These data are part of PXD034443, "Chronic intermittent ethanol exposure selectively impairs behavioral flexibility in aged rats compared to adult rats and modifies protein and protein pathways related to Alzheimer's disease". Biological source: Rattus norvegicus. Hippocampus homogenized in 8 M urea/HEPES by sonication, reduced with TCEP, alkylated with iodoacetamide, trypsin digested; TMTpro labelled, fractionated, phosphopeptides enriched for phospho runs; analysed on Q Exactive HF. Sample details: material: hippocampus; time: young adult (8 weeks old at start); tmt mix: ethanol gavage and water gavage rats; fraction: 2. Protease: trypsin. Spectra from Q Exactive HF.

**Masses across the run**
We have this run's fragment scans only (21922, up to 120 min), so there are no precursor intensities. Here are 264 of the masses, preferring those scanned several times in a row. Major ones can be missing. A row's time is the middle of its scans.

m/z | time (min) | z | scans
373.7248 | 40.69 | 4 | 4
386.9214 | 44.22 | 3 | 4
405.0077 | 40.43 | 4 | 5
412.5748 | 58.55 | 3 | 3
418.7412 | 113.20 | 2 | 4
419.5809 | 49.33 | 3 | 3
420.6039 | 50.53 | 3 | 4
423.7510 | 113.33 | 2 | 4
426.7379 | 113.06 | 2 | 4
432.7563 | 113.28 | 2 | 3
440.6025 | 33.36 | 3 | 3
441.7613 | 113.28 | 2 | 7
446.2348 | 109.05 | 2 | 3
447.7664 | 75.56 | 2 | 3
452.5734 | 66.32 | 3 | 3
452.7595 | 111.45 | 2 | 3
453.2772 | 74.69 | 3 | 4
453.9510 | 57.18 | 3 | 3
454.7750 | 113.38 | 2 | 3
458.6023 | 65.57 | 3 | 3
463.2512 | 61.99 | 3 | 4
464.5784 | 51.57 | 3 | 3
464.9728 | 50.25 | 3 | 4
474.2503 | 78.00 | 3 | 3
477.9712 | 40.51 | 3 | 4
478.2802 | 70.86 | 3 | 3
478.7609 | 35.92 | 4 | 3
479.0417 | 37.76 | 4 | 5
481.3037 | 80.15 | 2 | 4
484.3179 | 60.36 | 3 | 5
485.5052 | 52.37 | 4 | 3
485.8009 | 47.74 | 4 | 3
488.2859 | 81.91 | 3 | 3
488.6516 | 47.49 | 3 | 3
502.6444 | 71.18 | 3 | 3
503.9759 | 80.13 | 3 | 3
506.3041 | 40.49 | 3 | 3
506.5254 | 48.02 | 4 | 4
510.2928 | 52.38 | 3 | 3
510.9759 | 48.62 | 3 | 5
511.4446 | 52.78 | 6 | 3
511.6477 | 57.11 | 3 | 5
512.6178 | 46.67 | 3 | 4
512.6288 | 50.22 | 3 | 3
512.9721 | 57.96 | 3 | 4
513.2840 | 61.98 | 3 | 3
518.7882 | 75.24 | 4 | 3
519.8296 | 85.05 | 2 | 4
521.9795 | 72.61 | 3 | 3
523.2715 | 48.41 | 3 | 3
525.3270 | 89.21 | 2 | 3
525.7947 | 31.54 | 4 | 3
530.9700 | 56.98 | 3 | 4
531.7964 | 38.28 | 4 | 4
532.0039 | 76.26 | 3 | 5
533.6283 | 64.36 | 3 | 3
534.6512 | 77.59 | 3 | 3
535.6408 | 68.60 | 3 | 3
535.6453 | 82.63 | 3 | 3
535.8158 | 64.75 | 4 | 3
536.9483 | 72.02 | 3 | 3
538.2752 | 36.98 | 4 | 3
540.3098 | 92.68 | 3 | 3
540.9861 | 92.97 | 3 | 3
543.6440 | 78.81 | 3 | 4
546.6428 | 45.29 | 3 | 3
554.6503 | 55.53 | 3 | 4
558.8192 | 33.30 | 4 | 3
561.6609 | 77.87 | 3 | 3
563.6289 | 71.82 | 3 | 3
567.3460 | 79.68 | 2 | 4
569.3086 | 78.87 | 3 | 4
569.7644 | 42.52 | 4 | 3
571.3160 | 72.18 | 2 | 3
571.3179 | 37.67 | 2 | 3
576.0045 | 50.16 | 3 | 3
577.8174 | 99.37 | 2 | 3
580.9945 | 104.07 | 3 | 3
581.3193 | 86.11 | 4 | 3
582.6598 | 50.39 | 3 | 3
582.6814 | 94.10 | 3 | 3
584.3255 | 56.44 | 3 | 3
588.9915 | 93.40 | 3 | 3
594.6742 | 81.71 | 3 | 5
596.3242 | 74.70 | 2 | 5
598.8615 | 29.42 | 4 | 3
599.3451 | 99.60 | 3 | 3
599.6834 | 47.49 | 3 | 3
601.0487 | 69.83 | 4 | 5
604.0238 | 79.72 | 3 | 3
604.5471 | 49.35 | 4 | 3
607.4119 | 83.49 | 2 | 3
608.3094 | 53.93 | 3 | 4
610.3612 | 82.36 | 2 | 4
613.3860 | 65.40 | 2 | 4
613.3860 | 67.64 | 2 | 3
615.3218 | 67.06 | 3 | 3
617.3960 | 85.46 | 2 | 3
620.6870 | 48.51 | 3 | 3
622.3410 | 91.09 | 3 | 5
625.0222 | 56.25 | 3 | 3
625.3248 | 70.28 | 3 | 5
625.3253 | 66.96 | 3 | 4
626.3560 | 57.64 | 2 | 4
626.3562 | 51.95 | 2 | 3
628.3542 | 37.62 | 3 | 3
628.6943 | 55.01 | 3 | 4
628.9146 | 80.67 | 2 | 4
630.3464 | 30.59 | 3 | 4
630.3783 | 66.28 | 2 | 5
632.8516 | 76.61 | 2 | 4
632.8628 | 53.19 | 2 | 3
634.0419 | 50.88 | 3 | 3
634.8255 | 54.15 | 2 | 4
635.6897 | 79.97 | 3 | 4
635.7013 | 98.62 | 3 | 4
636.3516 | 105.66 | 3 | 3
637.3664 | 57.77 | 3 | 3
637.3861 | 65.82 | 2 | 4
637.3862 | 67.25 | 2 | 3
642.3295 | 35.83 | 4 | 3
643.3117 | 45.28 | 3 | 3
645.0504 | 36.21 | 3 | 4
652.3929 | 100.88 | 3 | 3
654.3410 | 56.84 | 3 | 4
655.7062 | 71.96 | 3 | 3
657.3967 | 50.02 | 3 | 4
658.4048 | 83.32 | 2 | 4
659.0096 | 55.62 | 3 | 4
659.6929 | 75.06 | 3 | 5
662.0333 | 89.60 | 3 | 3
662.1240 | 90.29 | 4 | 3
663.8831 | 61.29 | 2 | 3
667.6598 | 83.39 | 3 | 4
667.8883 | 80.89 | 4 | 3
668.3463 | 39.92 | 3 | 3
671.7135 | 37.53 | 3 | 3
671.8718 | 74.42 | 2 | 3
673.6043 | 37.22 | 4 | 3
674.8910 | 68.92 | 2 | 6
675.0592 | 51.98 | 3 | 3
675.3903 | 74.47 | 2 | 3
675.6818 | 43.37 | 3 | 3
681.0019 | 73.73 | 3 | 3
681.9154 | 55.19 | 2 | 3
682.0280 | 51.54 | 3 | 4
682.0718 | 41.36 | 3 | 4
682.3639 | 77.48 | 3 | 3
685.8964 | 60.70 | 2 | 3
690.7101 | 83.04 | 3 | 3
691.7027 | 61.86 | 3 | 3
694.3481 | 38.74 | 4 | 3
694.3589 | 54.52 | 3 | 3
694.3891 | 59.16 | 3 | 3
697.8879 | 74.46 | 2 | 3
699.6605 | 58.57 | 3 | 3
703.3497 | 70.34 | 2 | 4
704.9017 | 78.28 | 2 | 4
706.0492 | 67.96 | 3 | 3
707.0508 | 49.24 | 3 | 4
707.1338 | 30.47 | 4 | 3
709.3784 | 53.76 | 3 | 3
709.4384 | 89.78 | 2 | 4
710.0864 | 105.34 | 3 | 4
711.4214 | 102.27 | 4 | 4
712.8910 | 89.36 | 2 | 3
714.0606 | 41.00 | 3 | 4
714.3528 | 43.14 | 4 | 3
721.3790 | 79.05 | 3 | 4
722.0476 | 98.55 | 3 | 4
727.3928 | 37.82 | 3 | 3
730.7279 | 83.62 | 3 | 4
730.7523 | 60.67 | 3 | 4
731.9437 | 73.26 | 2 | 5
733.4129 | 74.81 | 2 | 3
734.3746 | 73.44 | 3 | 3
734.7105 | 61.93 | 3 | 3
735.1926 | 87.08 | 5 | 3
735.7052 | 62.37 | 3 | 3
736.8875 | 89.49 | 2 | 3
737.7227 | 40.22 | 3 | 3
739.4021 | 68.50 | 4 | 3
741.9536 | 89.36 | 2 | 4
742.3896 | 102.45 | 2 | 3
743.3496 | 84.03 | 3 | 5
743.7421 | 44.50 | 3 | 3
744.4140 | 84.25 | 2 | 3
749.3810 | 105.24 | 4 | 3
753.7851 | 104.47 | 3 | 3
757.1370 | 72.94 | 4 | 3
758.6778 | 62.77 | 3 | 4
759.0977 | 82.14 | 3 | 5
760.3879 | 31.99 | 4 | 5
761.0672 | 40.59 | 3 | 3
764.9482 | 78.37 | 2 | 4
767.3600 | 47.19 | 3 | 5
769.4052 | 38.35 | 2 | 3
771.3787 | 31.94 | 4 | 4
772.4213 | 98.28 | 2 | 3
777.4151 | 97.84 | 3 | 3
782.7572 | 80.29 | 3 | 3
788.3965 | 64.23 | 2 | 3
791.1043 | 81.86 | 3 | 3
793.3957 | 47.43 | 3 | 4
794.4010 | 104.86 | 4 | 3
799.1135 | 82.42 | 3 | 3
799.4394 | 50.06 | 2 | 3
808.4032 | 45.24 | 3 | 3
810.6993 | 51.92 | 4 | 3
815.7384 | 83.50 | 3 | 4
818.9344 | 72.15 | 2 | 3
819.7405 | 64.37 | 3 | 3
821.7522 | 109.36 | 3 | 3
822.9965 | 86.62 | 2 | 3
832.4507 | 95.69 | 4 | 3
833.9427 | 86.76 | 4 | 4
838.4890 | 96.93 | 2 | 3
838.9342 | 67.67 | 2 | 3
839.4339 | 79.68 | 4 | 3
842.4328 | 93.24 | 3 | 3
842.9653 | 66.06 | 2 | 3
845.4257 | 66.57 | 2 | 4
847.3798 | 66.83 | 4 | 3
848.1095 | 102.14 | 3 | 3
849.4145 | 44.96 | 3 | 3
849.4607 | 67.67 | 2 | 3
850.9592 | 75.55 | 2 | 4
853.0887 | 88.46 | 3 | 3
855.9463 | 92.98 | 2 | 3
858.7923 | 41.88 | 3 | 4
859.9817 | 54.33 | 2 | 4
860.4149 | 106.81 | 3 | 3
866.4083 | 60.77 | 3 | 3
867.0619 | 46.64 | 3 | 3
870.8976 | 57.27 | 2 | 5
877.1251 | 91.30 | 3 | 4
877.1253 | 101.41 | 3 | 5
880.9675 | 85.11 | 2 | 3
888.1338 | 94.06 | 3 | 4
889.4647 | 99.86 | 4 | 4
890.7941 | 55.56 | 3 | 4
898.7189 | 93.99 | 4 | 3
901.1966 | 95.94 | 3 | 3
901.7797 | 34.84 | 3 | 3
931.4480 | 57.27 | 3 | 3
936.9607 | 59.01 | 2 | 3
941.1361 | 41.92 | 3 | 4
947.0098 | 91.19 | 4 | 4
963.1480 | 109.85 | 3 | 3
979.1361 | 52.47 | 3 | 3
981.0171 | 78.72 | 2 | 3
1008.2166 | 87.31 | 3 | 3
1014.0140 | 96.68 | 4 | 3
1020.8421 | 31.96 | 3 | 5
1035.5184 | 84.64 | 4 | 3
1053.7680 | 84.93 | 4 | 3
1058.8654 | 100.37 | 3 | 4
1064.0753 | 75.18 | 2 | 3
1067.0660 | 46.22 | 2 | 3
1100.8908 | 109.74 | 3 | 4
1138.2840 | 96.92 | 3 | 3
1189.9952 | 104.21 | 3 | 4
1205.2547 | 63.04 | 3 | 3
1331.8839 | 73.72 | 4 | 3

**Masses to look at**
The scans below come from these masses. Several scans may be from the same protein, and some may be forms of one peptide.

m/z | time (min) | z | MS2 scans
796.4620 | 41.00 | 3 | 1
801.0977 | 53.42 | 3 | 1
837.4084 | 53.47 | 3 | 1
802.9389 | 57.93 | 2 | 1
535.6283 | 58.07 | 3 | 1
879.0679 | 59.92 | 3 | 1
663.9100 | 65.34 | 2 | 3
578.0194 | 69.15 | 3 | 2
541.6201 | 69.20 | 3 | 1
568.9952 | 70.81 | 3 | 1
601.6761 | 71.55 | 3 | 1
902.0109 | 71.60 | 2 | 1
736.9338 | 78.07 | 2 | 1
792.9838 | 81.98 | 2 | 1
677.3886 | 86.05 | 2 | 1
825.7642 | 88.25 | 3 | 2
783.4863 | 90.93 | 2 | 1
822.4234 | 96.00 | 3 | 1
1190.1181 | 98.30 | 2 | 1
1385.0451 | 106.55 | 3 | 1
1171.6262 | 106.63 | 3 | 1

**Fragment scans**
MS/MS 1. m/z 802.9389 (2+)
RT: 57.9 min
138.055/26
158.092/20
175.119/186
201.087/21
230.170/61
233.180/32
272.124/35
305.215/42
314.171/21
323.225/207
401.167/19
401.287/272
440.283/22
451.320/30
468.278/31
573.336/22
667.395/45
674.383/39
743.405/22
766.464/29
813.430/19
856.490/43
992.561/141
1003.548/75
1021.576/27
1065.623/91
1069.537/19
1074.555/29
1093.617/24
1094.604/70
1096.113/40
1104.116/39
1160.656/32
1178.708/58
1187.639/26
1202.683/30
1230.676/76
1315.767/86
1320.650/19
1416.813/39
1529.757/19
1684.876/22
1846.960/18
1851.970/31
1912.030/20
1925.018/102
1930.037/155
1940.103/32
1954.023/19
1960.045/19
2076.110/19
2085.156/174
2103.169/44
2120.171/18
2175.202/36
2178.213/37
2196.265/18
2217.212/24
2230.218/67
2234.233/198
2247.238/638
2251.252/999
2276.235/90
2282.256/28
Assignment: LEAEAVPEVSEK(+304.21)
Posterior probability: 0.60
Alternatives: (+304.21)-YGTTVPYTSRR (confidence 0.05); other (confidence 0.35)
Source protein: Glutaredoxin-3 (Glrx3, Q9JLZ1), if the peptide is right
Peak assignments (best match): 305.215 -> intact tag, 314.171 -> b3, 451.320 -> y1, 667.395 -> y3, 766.464 -> y4, 992.561 -> y6

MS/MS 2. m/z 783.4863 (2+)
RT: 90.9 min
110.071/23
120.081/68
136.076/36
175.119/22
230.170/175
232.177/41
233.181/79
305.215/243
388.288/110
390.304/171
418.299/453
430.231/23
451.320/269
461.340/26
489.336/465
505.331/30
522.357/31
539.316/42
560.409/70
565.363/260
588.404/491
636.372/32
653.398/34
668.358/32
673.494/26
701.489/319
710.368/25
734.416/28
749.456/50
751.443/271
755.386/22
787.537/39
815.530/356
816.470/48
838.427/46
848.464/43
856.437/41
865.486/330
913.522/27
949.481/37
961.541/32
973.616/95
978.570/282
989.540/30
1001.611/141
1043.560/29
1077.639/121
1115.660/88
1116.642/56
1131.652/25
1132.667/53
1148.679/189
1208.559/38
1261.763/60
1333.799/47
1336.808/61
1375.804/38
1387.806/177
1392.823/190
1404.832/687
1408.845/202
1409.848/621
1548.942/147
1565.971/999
Assignment: (+304.21)-LAVLNWNK(+304.21)
Posterior probability: 0.99
Source protein: Spermidine/spermine N1-acetyltransferase family member 2 (Sat2, A0A0G2K1J8)
Peak assignments: 305.215 -> intact tag, 390.304 -> a1, 418.299 -> b1, 451.320 -> y1, 461.340 -> a2, 489.336 -> b2, 560.409 -> a3, 565.363 -> y2, 588.404 -> b3, 673.494 -> a4, 701.489 -> b4, 734.416 -> y3-17, 751.443 -> y3, 787.537 -> a5, 815.530 -> b5, 848.464 -> y4-17, 865.486 -> y4, 961.541 -> y5-17, 973.616 -> a6, 978.570 -> y5, 1001.611 -> b6, 1077.639 -> y6, 1115.660 -> b7, 1131.652 -> y7-17, 1148.679 -> y7, 1565.971 -> prec
Probable co-eluting peptide: (+304.21)-SFESTVGQGSDTYSYIFR (3+, m/z 783.38): 175.119 -> y1, 539.316 -> b2, 668.358 -> b3, 755.386 -> b4, 856.437 -> b5, 949.481 -> y7, 1208.559 -> y10

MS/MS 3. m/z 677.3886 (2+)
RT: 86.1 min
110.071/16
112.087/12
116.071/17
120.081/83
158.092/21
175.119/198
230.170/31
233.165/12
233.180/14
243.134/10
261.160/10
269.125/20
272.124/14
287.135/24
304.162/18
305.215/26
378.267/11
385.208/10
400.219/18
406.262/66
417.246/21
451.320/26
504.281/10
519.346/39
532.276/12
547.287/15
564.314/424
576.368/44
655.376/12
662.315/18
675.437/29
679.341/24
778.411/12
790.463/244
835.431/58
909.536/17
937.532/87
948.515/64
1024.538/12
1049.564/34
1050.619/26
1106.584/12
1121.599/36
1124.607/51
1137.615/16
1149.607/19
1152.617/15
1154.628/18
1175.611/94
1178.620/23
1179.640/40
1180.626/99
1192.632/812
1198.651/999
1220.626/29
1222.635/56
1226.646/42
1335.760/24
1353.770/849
Assignment: (+304.21)-TIGVDFLER
Posterior probability: 0.99
Source protein: Ras-related protein Rab-23 (Rab23, D3ZRM5)
Peak assignments: 112.087 -> R-17 immonium, 120.081 -> F immonium, 158.092 -> y1-17, 175.119 -> y1, 272.124 -> internal-GVD, 287.135 -> y2-17, 304.162 -> y2, 305.215 -> intact tag, 378.267 -> a1, 385.208 -> internal-IGVD, 400.219 -> y3-17, 406.262 -> b1, 417.246 -> y3, 519.346 -> b2, 547.287 -> y4-17, 564.314 -> y4, 576.368 -> b3, 662.315 -> y5-17, 675.437 -> b4, 679.341 -> y5, 778.411 -> y6, 790.463 -> b5, 835.431 -> y7, 909.536 -> a6, 937.532 -> b6, 948.515 -> y8, 1050.619 -> b7, 1353.770 -> prec

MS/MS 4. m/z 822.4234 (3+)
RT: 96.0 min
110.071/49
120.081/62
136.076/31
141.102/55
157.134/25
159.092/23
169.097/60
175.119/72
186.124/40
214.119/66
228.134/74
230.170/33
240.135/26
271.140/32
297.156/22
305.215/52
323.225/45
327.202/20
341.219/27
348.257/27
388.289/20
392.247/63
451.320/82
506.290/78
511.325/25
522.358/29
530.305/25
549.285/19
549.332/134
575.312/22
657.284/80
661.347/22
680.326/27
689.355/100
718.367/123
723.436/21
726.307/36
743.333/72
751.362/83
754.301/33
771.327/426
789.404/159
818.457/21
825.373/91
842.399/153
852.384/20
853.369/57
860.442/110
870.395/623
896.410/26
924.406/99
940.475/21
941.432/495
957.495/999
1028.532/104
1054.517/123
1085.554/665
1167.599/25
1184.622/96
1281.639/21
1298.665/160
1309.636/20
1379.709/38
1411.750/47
Assignment: (+304.21)-SNC(+47.98)NVAIINVGAPAAGMNAAVR
Posterior probability: 0.90
Source protein: ATP-dependent 6-phosphofructokinase, platelet type (Pfkp, P47860)
Peak assignments: 141.102 -> internal-AP-28, 169.097 -> internal-AP, 175.119 -> y1, 186.124 -> internal-NV-28, 214.119 -> internal-NV, 228.134 -> internal-IN, 240.135 -> internal-APA, 271.140 -> internal-NVG, 297.156 -> internal-GAPA, 305.215 -> intact tag, 327.202 -> internal-INV, 341.219 -> internal-IIN, 392.247 -> b1, 506.290 -> b2, 530.305 -> y5, 657.284 -> b3, 661.347 -> y6, 718.367 -> y7, 743.333 -> a4, 754.301 -> b4-17, 771.327 -> b4, 789.404 -> y8, 842.399 -> a5, 852.384 -> b5-18, 853.369 -> b5-17, 860.442 -> y9, 870.395 -> b5, 924.406 -> b6-17, 940.475 -> y10-17, 941.432 -> b6, 957.495 -> y10, 1028.532 -> y11, 1054.517 -> b7, 1085.554 -> y12, 1167.599 -> b8, 1184.622 -> y13, 1281.639 -> b9, 1298.665 -> y14, 1411.750 -> y15

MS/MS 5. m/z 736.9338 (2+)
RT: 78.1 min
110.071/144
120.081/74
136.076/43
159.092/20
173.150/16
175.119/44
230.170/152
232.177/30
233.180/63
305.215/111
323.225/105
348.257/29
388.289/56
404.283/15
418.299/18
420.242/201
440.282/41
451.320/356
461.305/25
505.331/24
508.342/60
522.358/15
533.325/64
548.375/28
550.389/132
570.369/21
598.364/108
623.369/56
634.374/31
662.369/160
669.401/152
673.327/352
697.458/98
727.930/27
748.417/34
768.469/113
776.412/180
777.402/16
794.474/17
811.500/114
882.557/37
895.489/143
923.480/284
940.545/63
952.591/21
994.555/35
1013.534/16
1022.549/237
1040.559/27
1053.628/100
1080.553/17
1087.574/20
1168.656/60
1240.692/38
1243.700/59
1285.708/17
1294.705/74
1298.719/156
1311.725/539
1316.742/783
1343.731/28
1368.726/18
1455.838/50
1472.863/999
Assignment: (+304.21)-DLENFVK(+304.21)
Posterior probability: 0.99
Source protein: Utrophin (Utrn, G3V7L1)
Peak assignments: 120.081 -> F immonium, 305.215 -> intact tag, 420.242 -> b1, 451.320 -> y1, 505.331 -> a2, 533.325 -> b2, 550.389 -> y2, 634.374 -> a3, 662.369 -> b3, 697.458 -> y3, 727.930 -> prec-18^2+, 748.417 -> a4, 776.412 -> b4, 794.474 -> y4-17, 811.500 -> y4, 895.489 -> a5, 923.480 -> b5, 940.545 -> y5, 994.555 -> a6, 1022.549 -> b6, 1053.628 -> y6, 1472.863 -> prec

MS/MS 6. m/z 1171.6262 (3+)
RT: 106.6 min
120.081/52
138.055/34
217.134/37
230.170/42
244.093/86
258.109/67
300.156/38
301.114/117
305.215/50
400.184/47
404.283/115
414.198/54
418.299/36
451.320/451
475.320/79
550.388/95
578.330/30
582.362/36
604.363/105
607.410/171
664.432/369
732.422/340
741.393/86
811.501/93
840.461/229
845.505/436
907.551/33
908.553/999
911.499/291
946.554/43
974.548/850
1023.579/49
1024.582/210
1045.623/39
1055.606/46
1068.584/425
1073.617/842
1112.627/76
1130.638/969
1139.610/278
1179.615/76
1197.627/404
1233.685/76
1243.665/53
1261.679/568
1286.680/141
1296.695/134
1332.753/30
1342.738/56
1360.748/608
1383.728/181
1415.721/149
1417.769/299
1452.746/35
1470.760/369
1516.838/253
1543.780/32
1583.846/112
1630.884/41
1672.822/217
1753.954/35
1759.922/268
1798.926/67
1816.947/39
Assignment: (+304.21)-VAEQLEVGMVGVNEGLISSVEC(+57.02)PFGGVK(+304.21)
Posterior probability: 0.99
Source protein: Succinate-semialdehyde dehydrogenase, mitochondrial (Aldh5a1, P51650)
Peak assignments: 120.081 -> F immonium, 244.093 -> internal-NE, 258.109 -> internal-EQ, 300.156 -> internal-EGL, 301.114 -> internal-NEG, 305.215 -> intact tag, 400.184 -> internal-GVNE, 404.283 -> b1, 414.198 -> internal-NEGL, 451.320 -> y1, 475.320 -> b2, 550.388 -> y2, 604.363 -> b3, 607.410 -> y3, 664.432 -> y4, 732.422 -> b4, 811.501 -> y5, 840.461 -> y13-17^2+, 845.505 -> b5, 908.553 -> y6, 946.554 -> a6, 974.548 -> b6, 1045.623 -> a7, 1055.606 -> b7-18, 1068.584 -> y7, 1073.617 -> b7, 1112.627 -> b8-18, 1130.638 -> b8, 1179.615 -> y8-18, 1197.627 -> y8, 1233.685 -> a9, 1243.665 -> b9-18, 1261.679 -> b9, 1296.695 -> y9, 1332.753 -> a10, 1342.738 -> b10-18, 1360.748 -> b10, 1383.728 -> y10, 1417.769 -> b11, 1452.746 -> y11-18, 1470.760 -> y11, 1516.838 -> b12, 1583.846 -> y12, 1630.884 -> b13, 1753.954 -> y14, 1759.922 -> b14, 1798.926 -> b15-18, 1816.947 -> b15

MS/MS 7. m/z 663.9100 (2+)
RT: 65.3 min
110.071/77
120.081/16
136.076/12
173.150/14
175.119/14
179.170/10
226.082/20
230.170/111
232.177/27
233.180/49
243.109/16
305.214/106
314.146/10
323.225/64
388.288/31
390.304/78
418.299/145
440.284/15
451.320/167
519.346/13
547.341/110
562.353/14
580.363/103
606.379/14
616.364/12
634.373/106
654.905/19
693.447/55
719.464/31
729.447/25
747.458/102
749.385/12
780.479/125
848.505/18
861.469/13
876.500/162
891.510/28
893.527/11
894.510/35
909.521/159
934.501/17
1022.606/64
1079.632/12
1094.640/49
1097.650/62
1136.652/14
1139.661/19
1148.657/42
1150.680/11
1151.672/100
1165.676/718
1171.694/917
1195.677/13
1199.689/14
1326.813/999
Assignment: unknown

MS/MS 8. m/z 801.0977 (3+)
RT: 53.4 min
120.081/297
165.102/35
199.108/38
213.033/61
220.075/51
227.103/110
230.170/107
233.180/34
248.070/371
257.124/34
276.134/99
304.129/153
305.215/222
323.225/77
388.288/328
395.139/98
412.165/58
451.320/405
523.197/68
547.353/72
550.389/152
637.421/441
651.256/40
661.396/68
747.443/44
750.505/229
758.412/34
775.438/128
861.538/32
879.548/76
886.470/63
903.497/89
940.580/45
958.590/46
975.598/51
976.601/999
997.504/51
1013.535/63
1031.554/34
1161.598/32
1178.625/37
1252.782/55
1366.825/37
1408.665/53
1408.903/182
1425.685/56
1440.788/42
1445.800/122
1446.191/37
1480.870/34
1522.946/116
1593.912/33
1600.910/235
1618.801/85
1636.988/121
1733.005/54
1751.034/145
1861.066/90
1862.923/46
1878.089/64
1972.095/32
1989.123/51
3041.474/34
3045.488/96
Assignment: SC(+57.02)FQQNNNK(+304.21)PEISVK(+304.21)
Posterior probability: 0.99
Source protein: Utrophin (Utrn, G3V7L1)
Peak assignments: 120.081 -> F immonium, 199.108 -> internal-PE-28, 220.075 -> a2, 227.103 -> internal-PE, 248.070 -> b2, 257.124 -> internal-QQ, 276.134 -> internal-FQ, 305.215 -> intact tag, 395.139 -> b3, 451.320 -> y1, 523.197 -> b4, 547.353 -> internal-NK(+304.21), 550.389 -> y2, 637.421 -> y3, 651.256 -> b5, 661.396 -> internal-NNK(+304.21), 750.505 -> y4, 775.438 -> internal-NNNK(+304.21), 861.538 -> y5-18, 879.548 -> y5, 958.590 -> y6-18, 976.601 -> y6, 1408.665 -> b9-17, 1408.903 -> y7, 1425.685 -> b9, 1522.946 -> y8, 1636.988 -> y9, 1751.034 -> y10, 1861.066 -> y11-18, 1989.123 -> y12-18

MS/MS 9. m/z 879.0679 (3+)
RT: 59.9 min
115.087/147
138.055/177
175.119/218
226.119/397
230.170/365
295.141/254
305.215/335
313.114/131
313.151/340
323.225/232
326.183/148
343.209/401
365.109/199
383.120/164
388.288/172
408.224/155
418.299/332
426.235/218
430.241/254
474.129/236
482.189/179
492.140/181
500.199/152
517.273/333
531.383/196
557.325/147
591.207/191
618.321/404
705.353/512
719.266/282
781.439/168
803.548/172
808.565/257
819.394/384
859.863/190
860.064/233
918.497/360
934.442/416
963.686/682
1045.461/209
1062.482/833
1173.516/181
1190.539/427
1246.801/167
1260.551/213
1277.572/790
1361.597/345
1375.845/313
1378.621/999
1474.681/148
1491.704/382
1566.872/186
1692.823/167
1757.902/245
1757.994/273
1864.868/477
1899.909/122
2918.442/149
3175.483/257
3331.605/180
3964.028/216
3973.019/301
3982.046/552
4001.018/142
Assignment: EDSC(+57.02)VQPQSLLTSQENNSTSSPAR
Posterior probability: 0.99
Source protein: Complement component receptor 1-like protein (Cr1l, Q63135)
Peak assignments: 175.119 -> y1, 226.119 -> internal-QP, 295.141 -> internal-PQS-18, 313.151 -> internal-PQS, 326.183 -> y3-17, 343.209 -> y3, 426.235 -> internal-PQSL, 430.241 -> y4, 474.129 -> b4-18, 492.140 -> b4, 517.273 -> y5, 591.207 -> b5, 618.321 -> y6, 705.353 -> y7, 719.266 -> b6, 819.394 -> y8, 1045.461 -> y10-17, 1062.482 -> y10, 1173.516 -> y11-17, 1190.539 -> y11, 1260.551 -> y12-17, 1277.572 -> y12, 1361.597 -> y13-17, 1378.621 -> y13, 1474.681 -> y14-17, 1491.704 -> y14, 1899.909 -> y18-17

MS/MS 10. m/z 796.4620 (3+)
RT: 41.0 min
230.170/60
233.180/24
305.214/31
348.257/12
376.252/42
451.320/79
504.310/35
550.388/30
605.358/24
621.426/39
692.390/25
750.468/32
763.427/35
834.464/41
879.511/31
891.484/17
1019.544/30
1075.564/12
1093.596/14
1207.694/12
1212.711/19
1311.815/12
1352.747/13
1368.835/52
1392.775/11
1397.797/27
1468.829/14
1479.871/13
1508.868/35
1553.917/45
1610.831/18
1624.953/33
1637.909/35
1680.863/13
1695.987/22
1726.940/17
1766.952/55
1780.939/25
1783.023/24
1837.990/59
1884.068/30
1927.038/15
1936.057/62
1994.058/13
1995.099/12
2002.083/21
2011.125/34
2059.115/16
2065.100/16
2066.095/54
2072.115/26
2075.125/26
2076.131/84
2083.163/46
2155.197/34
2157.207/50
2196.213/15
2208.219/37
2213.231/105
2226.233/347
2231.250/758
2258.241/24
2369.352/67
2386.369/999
Assignment: (+304.21)-AQTSAAGQGK(+304.21)EEAVK(+304.21)
Posterior probability: 0.99
Source protein: Myosin heavy chain 14 (Myh14, A0A8I6A9A3)
Peak assignments: 305.214 -> intact tag, 348.257 -> a1, 376.252 -> b1, 451.320 -> y1, 504.310 -> b2, 550.388 -> y2, 605.358 -> b3, 621.426 -> y3, 692.390 -> b4, 750.468 -> y4, 763.427 -> b5, 834.464 -> b6, 879.511 -> y5, 891.484 -> b7, 1019.544 -> b8, 1311.815 -> y6, 1368.835 -> y7, 1479.871 -> y8-17, 1508.868 -> b10, 1553.917 -> y9, 1624.953 -> y10, 1637.909 -> b11, 1695.987 -> y11, 1766.952 -> b12, 1783.023 -> y12, 1837.990 -> b13, 1884.068 -> y13, 1995.099 -> y14-17

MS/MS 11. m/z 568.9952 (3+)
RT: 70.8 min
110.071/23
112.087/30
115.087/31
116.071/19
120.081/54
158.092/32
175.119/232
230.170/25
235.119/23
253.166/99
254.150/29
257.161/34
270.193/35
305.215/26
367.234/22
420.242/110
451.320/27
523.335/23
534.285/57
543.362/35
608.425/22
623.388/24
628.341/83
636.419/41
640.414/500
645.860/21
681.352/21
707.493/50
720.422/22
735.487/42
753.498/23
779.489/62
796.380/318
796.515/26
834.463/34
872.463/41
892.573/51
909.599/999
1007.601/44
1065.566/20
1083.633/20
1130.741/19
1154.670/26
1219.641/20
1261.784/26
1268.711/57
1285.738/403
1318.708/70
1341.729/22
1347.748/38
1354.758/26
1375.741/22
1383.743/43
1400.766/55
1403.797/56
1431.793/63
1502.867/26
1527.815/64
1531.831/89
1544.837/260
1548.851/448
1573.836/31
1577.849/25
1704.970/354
Assignment: (+304.21)-N(+0.98)NFDLRPGVIVR
Posterior probability: 0.99
Source protein: S-adenosylmethionine synthase isoform type-2 (Mat2a, P18298)
Peak assignments: 112.087 -> R-17 immonium, 120.081 -> F immonium, 158.092 -> y1-17, 175.119 -> y1, 254.150 -> internal-PGV, 257.161 -> y2-17, 270.193 -> internal-LR, 305.215 -> intact tag, 367.234 -> internal-PGVI, 420.242 -> b1, 534.285 -> b2, 543.362 -> y5, 623.388 -> y6-17, 640.414 -> y6, 681.352 -> b3, 779.489 -> y7-17, 796.380 -> b4, 796.515 -> y7, 892.573 -> y8-17, 909.599 -> y8, 1007.601 -> y9-17, 1065.566 -> b6, 1154.670 -> y10-17, 1219.641 -> b8, 1268.711 -> y11-17, 1285.738 -> y11, 1318.708 -> b9, 1403.797 -> a10, 1431.793 -> b10, 1704.970 -> prec

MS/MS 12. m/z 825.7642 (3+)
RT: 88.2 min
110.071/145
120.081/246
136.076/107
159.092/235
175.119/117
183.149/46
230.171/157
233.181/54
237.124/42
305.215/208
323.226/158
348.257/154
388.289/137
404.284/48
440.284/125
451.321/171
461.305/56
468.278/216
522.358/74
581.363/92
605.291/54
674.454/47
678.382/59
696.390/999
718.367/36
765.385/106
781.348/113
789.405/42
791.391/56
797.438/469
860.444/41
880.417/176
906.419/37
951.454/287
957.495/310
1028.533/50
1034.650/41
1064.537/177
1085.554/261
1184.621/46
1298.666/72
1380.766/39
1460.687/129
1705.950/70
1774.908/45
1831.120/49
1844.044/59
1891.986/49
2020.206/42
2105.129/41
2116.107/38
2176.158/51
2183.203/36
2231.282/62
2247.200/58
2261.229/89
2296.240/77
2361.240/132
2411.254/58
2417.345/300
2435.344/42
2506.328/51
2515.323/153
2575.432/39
Relative to scan 4, the neutral mass is about 10.02 Da heavier. Shared peaks include scan 4's y7, y8, y9, y10, y11, y12, y13 and y14. Moved by the same mass: that scan's b4 to 781.348, b5 to 880.417, b6 to 951.454, b7 to 1064.537.
Assignment: (+304.21)-SNC(+57.02)N(+0.98)VAIINVGAPAAGMNAAVR
Posterior probability: 0.65
Alternatives: (+304.21)-SN(+0.98)C(+57.02)NVAIINVGAPAAGMNAAVR (confidence 0.30)
Source protein: ATP-dependent 6-phosphofructokinase, platelet type (Pfkp, P47860)
Peak assignments (best match): 175.119 -> y1, 305.215 -> intact tag, 718.367 -> y7, 781.348 -> b4, 789.405 -> y8, 860.444 -> y9, 880.417 -> b5, 951.454 -> b6, 957.495 -> y10, 1028.533 -> y11, 1064.537 -> b7, 1085.554 -> y12, 1184.621 -> y13, 1298.666 -> y14

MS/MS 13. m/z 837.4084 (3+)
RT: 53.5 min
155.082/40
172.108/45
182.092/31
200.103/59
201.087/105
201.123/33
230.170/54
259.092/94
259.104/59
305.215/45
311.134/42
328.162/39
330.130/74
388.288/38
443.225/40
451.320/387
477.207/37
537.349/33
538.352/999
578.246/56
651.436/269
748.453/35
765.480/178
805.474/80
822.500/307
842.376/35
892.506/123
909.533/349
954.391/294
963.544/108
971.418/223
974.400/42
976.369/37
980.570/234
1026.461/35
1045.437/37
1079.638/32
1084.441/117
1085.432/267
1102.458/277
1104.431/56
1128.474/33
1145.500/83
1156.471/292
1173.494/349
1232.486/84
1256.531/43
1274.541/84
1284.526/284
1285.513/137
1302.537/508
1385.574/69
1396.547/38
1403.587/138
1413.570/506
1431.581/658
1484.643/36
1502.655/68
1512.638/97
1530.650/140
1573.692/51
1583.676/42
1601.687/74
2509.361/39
Assignment: QAQQDRDEMAEEVASGNLSK(+304.21)
Posterior probability: 0.99
Source protein: Myosin heavy chain 14 (Myh14, A0A8I6A9A3)
Peak assignments: 172.108 -> a2, 182.092 -> b2-18, 200.103 -> b2, 201.087 -> internal-AE, 201.123 -> internal-LS, 259.092 -> internal-EE, 259.104 -> internal-SGN, 305.215 -> intact tag, 311.134 -> b3-17, 328.162 -> b3, 330.130 -> internal-AEE, 451.320 -> y1, 477.207 -> b8-18^2+, 538.352 -> y2, 578.246 -> b10-18^2+, 651.436 -> y3, 748.453 -> y4-17, 765.480 -> y4, 805.474 -> y5-17, 822.500 -> y5, 842.376 -> b7, 892.506 -> y6-17, 909.533 -> y6, 954.391 -> b8-17, 963.544 -> y7-17, 971.418 -> b8, 980.570 -> y7, 1079.638 -> y8, 1084.441 -> b9-18, 1085.432 -> b9-17, 1102.458 -> b9, 1145.500 -> a10, 1156.471 -> b10-17, 1173.494 -> b10, 1274.541 -> a11, 1284.526 -> b11-18, 1285.513 -> b11-17, 1302.537 -> b11, 1403.587 -> a12, 1413.570 -> b12-18, 1431.581 -> b12, 1502.655 -> a13, 1512.638 -> b13-18, 1530.650 -> b13, 1573.692 -> a14, 1583.676 -> b14-18, 1601.687 -> b14

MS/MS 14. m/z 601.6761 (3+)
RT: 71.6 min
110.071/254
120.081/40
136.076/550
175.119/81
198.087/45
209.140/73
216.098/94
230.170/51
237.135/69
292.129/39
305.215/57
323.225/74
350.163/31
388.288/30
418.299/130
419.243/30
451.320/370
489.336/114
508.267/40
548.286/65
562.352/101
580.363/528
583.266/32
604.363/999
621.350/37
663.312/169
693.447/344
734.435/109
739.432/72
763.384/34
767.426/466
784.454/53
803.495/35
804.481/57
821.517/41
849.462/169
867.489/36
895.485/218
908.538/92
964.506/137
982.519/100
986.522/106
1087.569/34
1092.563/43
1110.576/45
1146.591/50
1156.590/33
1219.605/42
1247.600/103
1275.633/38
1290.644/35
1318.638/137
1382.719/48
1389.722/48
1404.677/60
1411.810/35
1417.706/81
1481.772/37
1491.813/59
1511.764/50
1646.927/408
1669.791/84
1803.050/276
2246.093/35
Assignment: (+304.21)-LADYQSQLEK(+304.21)
Posterior probability: 0.99
Source protein: Utrophin (Utrn, G3V7L1)
Peak assignments: 136.076 -> Y immonium, 198.087 -> internal-QS-18, 216.098 -> internal-QS, 292.129 -> internal-YQ, 305.215 -> intact tag, 418.299 -> b1, 451.320 -> y1, 489.336 -> b2, 562.352 -> y2-18, 580.363 -> y2, 604.363 -> b3, 693.447 -> y3, 739.432 -> a4, 767.426 -> b4, 803.495 -> y4-18, 804.481 -> y4-17, 867.489 -> a5, 895.485 -> b5, 908.538 -> y5, 964.506 -> b6-18, 982.519 -> b6, 1092.563 -> b7-18, 1110.576 -> b7

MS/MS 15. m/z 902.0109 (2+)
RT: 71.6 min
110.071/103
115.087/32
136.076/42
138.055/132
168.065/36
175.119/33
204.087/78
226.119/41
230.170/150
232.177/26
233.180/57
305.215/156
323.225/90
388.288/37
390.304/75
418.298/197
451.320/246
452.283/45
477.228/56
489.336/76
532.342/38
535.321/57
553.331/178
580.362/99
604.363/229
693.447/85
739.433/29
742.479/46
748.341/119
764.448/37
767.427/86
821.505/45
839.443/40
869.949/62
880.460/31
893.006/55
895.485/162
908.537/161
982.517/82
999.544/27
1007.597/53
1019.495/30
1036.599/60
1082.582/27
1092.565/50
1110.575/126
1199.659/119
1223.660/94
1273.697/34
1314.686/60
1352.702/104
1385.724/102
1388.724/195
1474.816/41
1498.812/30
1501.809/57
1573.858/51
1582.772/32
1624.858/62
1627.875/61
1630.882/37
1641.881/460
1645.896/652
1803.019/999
Same neutral mass as scan 14, at another charge and at about the same time. Shared peaks include that scan's b4, b5, b6, b7, y1, y2, y3 and y5.
Assignment: (+304.21)-LADYQSQLEK(+304.21)
Posterior probability: 0.99
Source protein: Utrophin (Utrn, G3V7L1)
Peak assignments: 136.076 -> Y immonium, 305.215 -> intact tag, 390.304 -> a1, 418.298 -> b1, 451.320 -> y1, 489.336 -> b2, 580.362 -> y2, 604.363 -> b3, 693.447 -> y3, 739.433 -> a4, 767.427 -> b4, 821.505 -> y4, 893.006 -> prec-18^2+, 895.485 -> b5, 908.537 -> y5, 982.517 -> b6, 1036.599 -> y6, 1082.582 -> a7, 1092.565 -> b7-18, 1110.575 -> b7, 1199.659 -> y7, 1223.660 -> b8, 1314.686 -> y8, 1352.702 -> b9, 1385.724 -> y9, 1803.019 -> prec

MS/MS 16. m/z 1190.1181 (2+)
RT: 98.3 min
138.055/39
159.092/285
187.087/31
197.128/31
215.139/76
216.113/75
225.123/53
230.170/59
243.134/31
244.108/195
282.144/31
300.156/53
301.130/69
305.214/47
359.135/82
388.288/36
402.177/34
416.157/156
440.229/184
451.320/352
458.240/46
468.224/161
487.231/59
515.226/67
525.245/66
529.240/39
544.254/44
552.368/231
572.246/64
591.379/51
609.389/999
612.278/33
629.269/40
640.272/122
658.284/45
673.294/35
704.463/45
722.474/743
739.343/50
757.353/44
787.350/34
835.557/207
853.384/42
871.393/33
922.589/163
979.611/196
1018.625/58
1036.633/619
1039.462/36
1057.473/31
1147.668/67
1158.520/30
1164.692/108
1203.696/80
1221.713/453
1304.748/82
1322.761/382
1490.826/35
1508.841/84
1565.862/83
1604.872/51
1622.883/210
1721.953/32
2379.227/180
Assignment: EIGWGDVGGWTGQGGSILGTK(+304.21)
Posterior probability: 0.99
Source protein: ATP-dependent 6-phosphofructokinase, platelet type (Pfkp, P47860)
Peak assignments: 159.092 -> W immonium, 215.139 -> a2, 216.113 -> internal-GW-28, 225.123 -> b2-18, 243.134 -> b2, 244.108 -> internal-GW, 282.144 -> b3-18, 300.156 -> b3, 301.130 -> internal-GWG, 305.214 -> intact tag, 359.135 -> internal-WGD, 402.177 -> internal-GGWT, 416.157 -> internal-GWGD, 451.320 -> y1, 468.224 -> b4-18, 525.245 -> b5-18, 552.368 -> y2, 591.379 -> y3-18, 609.389 -> y3, 640.272 -> b6-18, 658.284 -> b6, 704.463 -> y4-18, 722.474 -> y4, 739.343 -> b7-18, 757.353 -> b7, 835.557 -> y5, 853.384 -> b9-18, 871.393 -> b9, 922.589 -> y6, 979.611 -> y7, 1018.625 -> y8-18, 1036.633 -> y8, 1039.462 -> b10-18, 1057.473 -> b10, 1147.668 -> y9-17, 1158.520 -> b11, 1164.692 -> y9, 1203.696 -> y10-18, 1221.713 -> y10, 1304.748 -> y11-18, 1322.761 -> y11, 1490.826 -> y12-18, 1508.841 -> y12, 1565.862 -> y13, 1604.872 -> y14-18, 1622.883 -> y14, 1721.953 -> y15, 2379.227 -> prec

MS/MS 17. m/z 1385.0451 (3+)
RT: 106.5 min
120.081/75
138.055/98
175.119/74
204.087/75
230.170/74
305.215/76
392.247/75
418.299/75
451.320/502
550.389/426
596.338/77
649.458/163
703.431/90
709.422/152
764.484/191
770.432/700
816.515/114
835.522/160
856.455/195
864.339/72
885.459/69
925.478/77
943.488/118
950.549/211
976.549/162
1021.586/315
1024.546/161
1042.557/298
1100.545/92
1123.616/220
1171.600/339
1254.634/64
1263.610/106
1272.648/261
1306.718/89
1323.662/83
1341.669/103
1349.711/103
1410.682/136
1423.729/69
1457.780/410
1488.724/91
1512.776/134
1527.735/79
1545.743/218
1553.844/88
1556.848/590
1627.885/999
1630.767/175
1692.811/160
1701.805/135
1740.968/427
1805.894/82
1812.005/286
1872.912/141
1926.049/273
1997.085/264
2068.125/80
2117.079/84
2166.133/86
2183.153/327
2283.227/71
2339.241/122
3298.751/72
Assignment: (+304.21)-FDK(+304.21)EEEAVAIANAADVGLAGYFYSQDPAQIWR
Posterior probability: 0.99
Source protein: Succinate-semialdehyde dehydrogenase, mitochondrial (Aldh5a1, P51650)
Peak assignments: 120.081 -> F immonium, 175.119 -> y1, 305.215 -> intact tag, 770.432 -> y6, 885.459 -> y7, 1100.545 -> y9, 1263.610 -> y10, 1410.682 -> y11, 1457.780 -> b7, 1556.848 -> b8, 1627.885 -> b9, 1630.767 -> y13, 1701.805 -> y14, 1740.968 -> b10, 1812.005 -> b11, 1926.049 -> b12, 1997.085 -> b13, 2068.125 -> b14, 2166.133 -> b15-17, 2183.153 -> b15, 2339.241 -> b17

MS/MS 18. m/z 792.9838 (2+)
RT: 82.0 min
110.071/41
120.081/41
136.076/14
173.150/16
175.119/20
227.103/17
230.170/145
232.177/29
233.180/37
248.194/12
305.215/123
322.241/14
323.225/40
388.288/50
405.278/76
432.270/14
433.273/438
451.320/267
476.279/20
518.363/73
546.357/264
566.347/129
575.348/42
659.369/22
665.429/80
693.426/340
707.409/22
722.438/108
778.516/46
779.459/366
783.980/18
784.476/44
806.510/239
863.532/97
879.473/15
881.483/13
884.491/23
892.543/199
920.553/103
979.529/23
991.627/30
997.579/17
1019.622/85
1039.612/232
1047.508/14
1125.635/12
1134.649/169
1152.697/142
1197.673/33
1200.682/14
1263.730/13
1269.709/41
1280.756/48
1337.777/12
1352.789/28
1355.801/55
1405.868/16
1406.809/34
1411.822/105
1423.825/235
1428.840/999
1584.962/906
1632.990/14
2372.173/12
Assignment: (+304.21)-QIFLGGVDK(+304.21)
Posterior probability: 0.99
Source protein: ADP/ATP translocase 2 (Slc25a5, Q09073)
Peak assignments: 120.081 -> F immonium, 305.215 -> intact tag, 405.278 -> a1, 433.273 -> b1, 451.320 -> y1, 518.363 -> a2, 546.357 -> b2, 566.347 -> y2, 665.429 -> a3, 693.426 -> b3, 722.438 -> y4, 778.516 -> a4, 779.459 -> y5, 783.980 -> prec-18^2+, 784.476 -> prec-17^2+, 806.510 -> b4, 863.532 -> b5, 892.543 -> y6, 920.553 -> b6, 991.627 -> a7, 1019.622 -> b7, 1039.612 -> y7, 1134.649 -> b8, 1152.697 -> y8, 1584.962 -> prec

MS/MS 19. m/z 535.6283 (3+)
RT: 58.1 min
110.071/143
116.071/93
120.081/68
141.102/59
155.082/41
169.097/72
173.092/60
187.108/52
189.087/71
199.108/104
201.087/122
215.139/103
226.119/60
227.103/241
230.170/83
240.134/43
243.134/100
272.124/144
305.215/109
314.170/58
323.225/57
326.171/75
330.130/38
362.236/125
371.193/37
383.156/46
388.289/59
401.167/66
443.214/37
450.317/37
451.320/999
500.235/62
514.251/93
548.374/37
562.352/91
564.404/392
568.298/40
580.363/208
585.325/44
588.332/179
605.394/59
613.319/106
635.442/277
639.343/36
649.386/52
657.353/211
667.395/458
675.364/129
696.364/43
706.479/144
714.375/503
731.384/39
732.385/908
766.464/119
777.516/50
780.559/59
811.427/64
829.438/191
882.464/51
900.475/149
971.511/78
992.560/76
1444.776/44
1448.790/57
Assignment: LEAEAVPEVSEK(+304.21)
Posterior probability: 0.99
Source protein: Glutaredoxin-3 (Glrx3, Q9JLZ1)
Peak assignments: 215.139 -> a2, 243.134 -> b2, 272.124 -> internal-AEA, 305.215 -> intact tag, 314.170 -> b3, 326.171 -> internal-VPE, 330.130 -> internal-EAE, 371.193 -> internal-AEAV, 401.167 -> internal-EAEA, 443.214 -> b4, 451.320 -> y1, 514.251 -> b5, 562.352 -> y2-18, 580.363 -> y2, 585.325 -> a6, 613.319 -> b6, 649.386 -> y3-18, 667.395 -> y3, 766.464 -> y4, 992.560 -> y6

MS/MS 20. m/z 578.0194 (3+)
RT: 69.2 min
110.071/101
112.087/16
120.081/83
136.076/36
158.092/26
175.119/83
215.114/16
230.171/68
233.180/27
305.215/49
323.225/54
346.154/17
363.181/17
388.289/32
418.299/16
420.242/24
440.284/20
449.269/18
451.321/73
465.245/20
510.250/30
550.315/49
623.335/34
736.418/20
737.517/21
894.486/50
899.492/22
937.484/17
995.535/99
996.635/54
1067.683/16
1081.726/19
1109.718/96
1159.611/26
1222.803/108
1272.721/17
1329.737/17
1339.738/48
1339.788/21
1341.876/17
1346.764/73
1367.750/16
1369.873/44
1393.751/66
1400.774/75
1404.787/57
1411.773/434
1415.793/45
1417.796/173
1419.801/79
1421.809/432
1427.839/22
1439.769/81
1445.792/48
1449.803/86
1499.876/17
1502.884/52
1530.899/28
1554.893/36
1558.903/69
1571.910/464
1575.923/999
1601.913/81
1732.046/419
Assignment: (+304.21)-K(+304.21)TGTILFMGR
Posterior probability: 0.90
Source protein: Neuroserpin (Serpini1, Q9JLD2)
Peak assignments: 112.087 -> R-17 immonium, 120.081 -> F immonium, 158.092 -> y1-17, 175.119 -> y1, 215.114 -> y2-17, 305.215 -> intact tag, 346.154 -> y3-17, 363.181 -> y3, 510.250 -> y4, 623.335 -> y5, 736.418 -> y6, 737.517 -> b1, 894.486 -> y8, 995.535 -> y9, 996.635 -> b4, 1081.726 -> a5, 1109.718 -> b5, 1222.803 -> b6, 1341.876 -> a7, 1369.873 -> b7, 1732.046 -> prec

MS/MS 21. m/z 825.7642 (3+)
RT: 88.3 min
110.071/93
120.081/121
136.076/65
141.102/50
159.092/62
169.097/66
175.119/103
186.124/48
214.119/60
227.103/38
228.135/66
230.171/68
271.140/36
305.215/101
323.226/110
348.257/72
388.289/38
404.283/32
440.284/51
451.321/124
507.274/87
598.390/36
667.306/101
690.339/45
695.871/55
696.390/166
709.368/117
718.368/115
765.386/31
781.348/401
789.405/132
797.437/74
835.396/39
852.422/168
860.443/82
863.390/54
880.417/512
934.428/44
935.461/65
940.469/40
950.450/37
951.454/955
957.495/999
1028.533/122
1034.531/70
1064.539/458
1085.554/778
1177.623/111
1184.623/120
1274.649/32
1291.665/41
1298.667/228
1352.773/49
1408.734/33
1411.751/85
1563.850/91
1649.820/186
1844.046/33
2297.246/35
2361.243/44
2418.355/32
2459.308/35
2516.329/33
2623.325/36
Relative to scan 4, the neutral mass is about 10.02 Da heavier. The peaks in common include scan 4's y8, y9, y10, y11, y12, y13, y14 and y15. Shifted by that mass: scan 4's b3 to 667.306, b4 to 781.348, b5 to 880.417, b6 to 951.454, b7 to 1064.539.
Assignment: (+304.21)-SN(+0.98)C(+57.02)NVAIINVGAPAAGMNAAVR
Posterior probability: 0.95
Source protein: ATP-dependent 6-phosphofructokinase, platelet type (Pfkp, P47860)
Peak assignments: 141.102 -> internal-AP-28, 169.097 -> internal-AP, 175.119 -> y1, 186.124 -> internal-NV-28, 214.119 -> internal-NV, 228.135 -> internal-IN, 271.140 -> internal-NVG, 305.215 -> intact tag, 507.274 -> b2, 667.306 -> b3, 718.368 -> y7, 781.348 -> b4, 789.405 -> y8, 852.422 -> a5, 860.443 -> y9, 863.390 -> b5-17, 880.417 -> b5, 934.428 -> b6-17, 940.469 -> y10-17, 951.454 -> b6, 957.495 -> y10, 1028.533 -> y11, 1064.539 -> b7, 1085.554 -> y12, 1177.623 -> b8, 1184.623 -> y13, 1274.649 -> b9-17, 1291.665 -> b9, 1298.667 -> y14, 1411.751 -> y15

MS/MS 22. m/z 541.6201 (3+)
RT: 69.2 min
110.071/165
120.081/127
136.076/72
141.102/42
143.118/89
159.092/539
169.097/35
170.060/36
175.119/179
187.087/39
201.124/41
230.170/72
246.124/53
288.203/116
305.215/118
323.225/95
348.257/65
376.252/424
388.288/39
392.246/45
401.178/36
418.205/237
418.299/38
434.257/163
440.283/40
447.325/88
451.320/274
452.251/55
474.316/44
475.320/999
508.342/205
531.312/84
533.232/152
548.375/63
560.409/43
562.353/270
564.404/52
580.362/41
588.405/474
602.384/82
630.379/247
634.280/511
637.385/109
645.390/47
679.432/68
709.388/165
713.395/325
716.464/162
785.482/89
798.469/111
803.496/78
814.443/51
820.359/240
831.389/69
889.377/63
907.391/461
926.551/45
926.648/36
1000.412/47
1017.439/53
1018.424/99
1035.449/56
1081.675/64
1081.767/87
Assignment: (+304.21)-AVLQSWTDNER
Posterior probability: 0.99
Source protein: 5-azacytidine-induced protein 2 (Azi2, Q4KMA0)
Peak assignments: 159.092 -> W immonium, 175.119 -> y1, 305.215 -> intact tag, 348.257 -> a1, 376.252 -> b1, 401.178 -> y3-17, 418.205 -> y3, 447.325 -> a2, 475.320 -> b2, 533.232 -> y4, 560.409 -> a3, 588.405 -> b3, 634.280 -> y5, 716.464 -> b4, 785.482 -> b5-18, 803.496 -> b5, 820.359 -> y6, 889.377 -> y7-18, 907.391 -> y7, 1017.439 -> y8-18, 1018.424 -> y8-17, 1035.449 -> y8

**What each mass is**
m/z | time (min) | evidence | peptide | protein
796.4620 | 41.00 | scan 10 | (+304.21)-AQTSAAGQGK(+304.21)EEAVK(+304.21) | Myh14
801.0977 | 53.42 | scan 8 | SC(+57.02)FQQNNNK(+304.21)PEISVK(+304.21) | Utrn
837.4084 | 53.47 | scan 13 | QAQQDRDEMAEEVASGNLSK(+304.21) | Myh14
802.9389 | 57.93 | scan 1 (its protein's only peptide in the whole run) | LEAEAVPEVSEK(+304.21) (uncertain) | Glrx3, if the peptide is right (rests on one peptide)
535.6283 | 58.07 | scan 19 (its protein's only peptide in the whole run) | LEAEAVPEVSEK(+304.21) | Glrx3 (rests on one peptide)
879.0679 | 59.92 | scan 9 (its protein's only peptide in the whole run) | EDSC(+57.02)VQPQSLLTSQENNSTSSPAR | Cr1l (rests on one peptide)
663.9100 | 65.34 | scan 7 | unknown | -
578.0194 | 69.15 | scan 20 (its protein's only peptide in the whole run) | (+304.21)-K(+304.21)TGTILFMGR | Serpini1 (rests on one peptide)
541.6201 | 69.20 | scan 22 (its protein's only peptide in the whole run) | (+304.21)-AVLQSWTDNER | Azi2 (rests on one peptide)
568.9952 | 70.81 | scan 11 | (+304.21)-N(+0.98)NFDLRPGVIVR | Mat2a
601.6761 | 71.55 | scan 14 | (+304.21)-LADYQSQLEK(+304.21) | Utrn
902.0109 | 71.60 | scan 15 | (+304.21)-LADYQSQLEK(+304.21) | Utrn
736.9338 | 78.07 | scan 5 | (+304.21)-DLENFVK(+304.21) | Utrn
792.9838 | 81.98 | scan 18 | (+304.21)-QIFLGGVDK(+304.21) | Slc25a5
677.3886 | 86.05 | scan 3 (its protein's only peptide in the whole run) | (+304.21)-TIGVDFLER | Rab23 (rests on one peptide)
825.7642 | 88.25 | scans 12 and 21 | (+304.21)-SN(+0.98)C(+57.02)NVAIINVGAPAAGMNAAVR | Pfkp
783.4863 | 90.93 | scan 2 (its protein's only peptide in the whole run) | (+304.21)-LAVLNWNK(+304.21) | Sat2 (rests on one peptide)
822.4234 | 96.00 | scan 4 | (+304.21)-SNC(+47.98)NVAIINVGAPAAGMNAAVR | Pfkp
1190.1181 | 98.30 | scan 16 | EIGWGDVGGWTGQGGSILGTK(+304.21) | Pfkp
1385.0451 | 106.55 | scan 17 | (+304.21)-FDK(+304.21)EEEAVAIANAADVGLAGYFYSQDPAQIWR | Aldh5a1
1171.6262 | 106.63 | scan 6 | (+304.21)-VAEQLEVGMVGVNEGLISSVEC(+57.02)PFGGVK(+304.21) | Aldh5a1

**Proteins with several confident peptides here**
- Scans 4, 12, 16 and 21: 2 peptides of ATP-dependent 6-phosphofructokinase, platelet type (Pfkp, P47860). These scans cover residues 409-430 and 460-480 of its 788 residues.
- Scans 5, 8, 14 and 15: 3 peptides of Utrophin (Utrn, G3V7L1). These scans cover residues 1099-1108, 2438-2444 and 3009-3023 of its 3419 residues.
- Scans 6 and 17: 2 peptides of Succinate-semialdehyde dehydrogenase, mitochondrial (Aldh5a1, P51650). These scans cover residues 437-496 of its 523 residues.
- Scans 10 and 13: 2 peptides of Myosin heavy chain 14 (Myh14, A0A8I6A9A3). These scans cover residues 1693-1707 and 1767-1786 of its 2041 residues.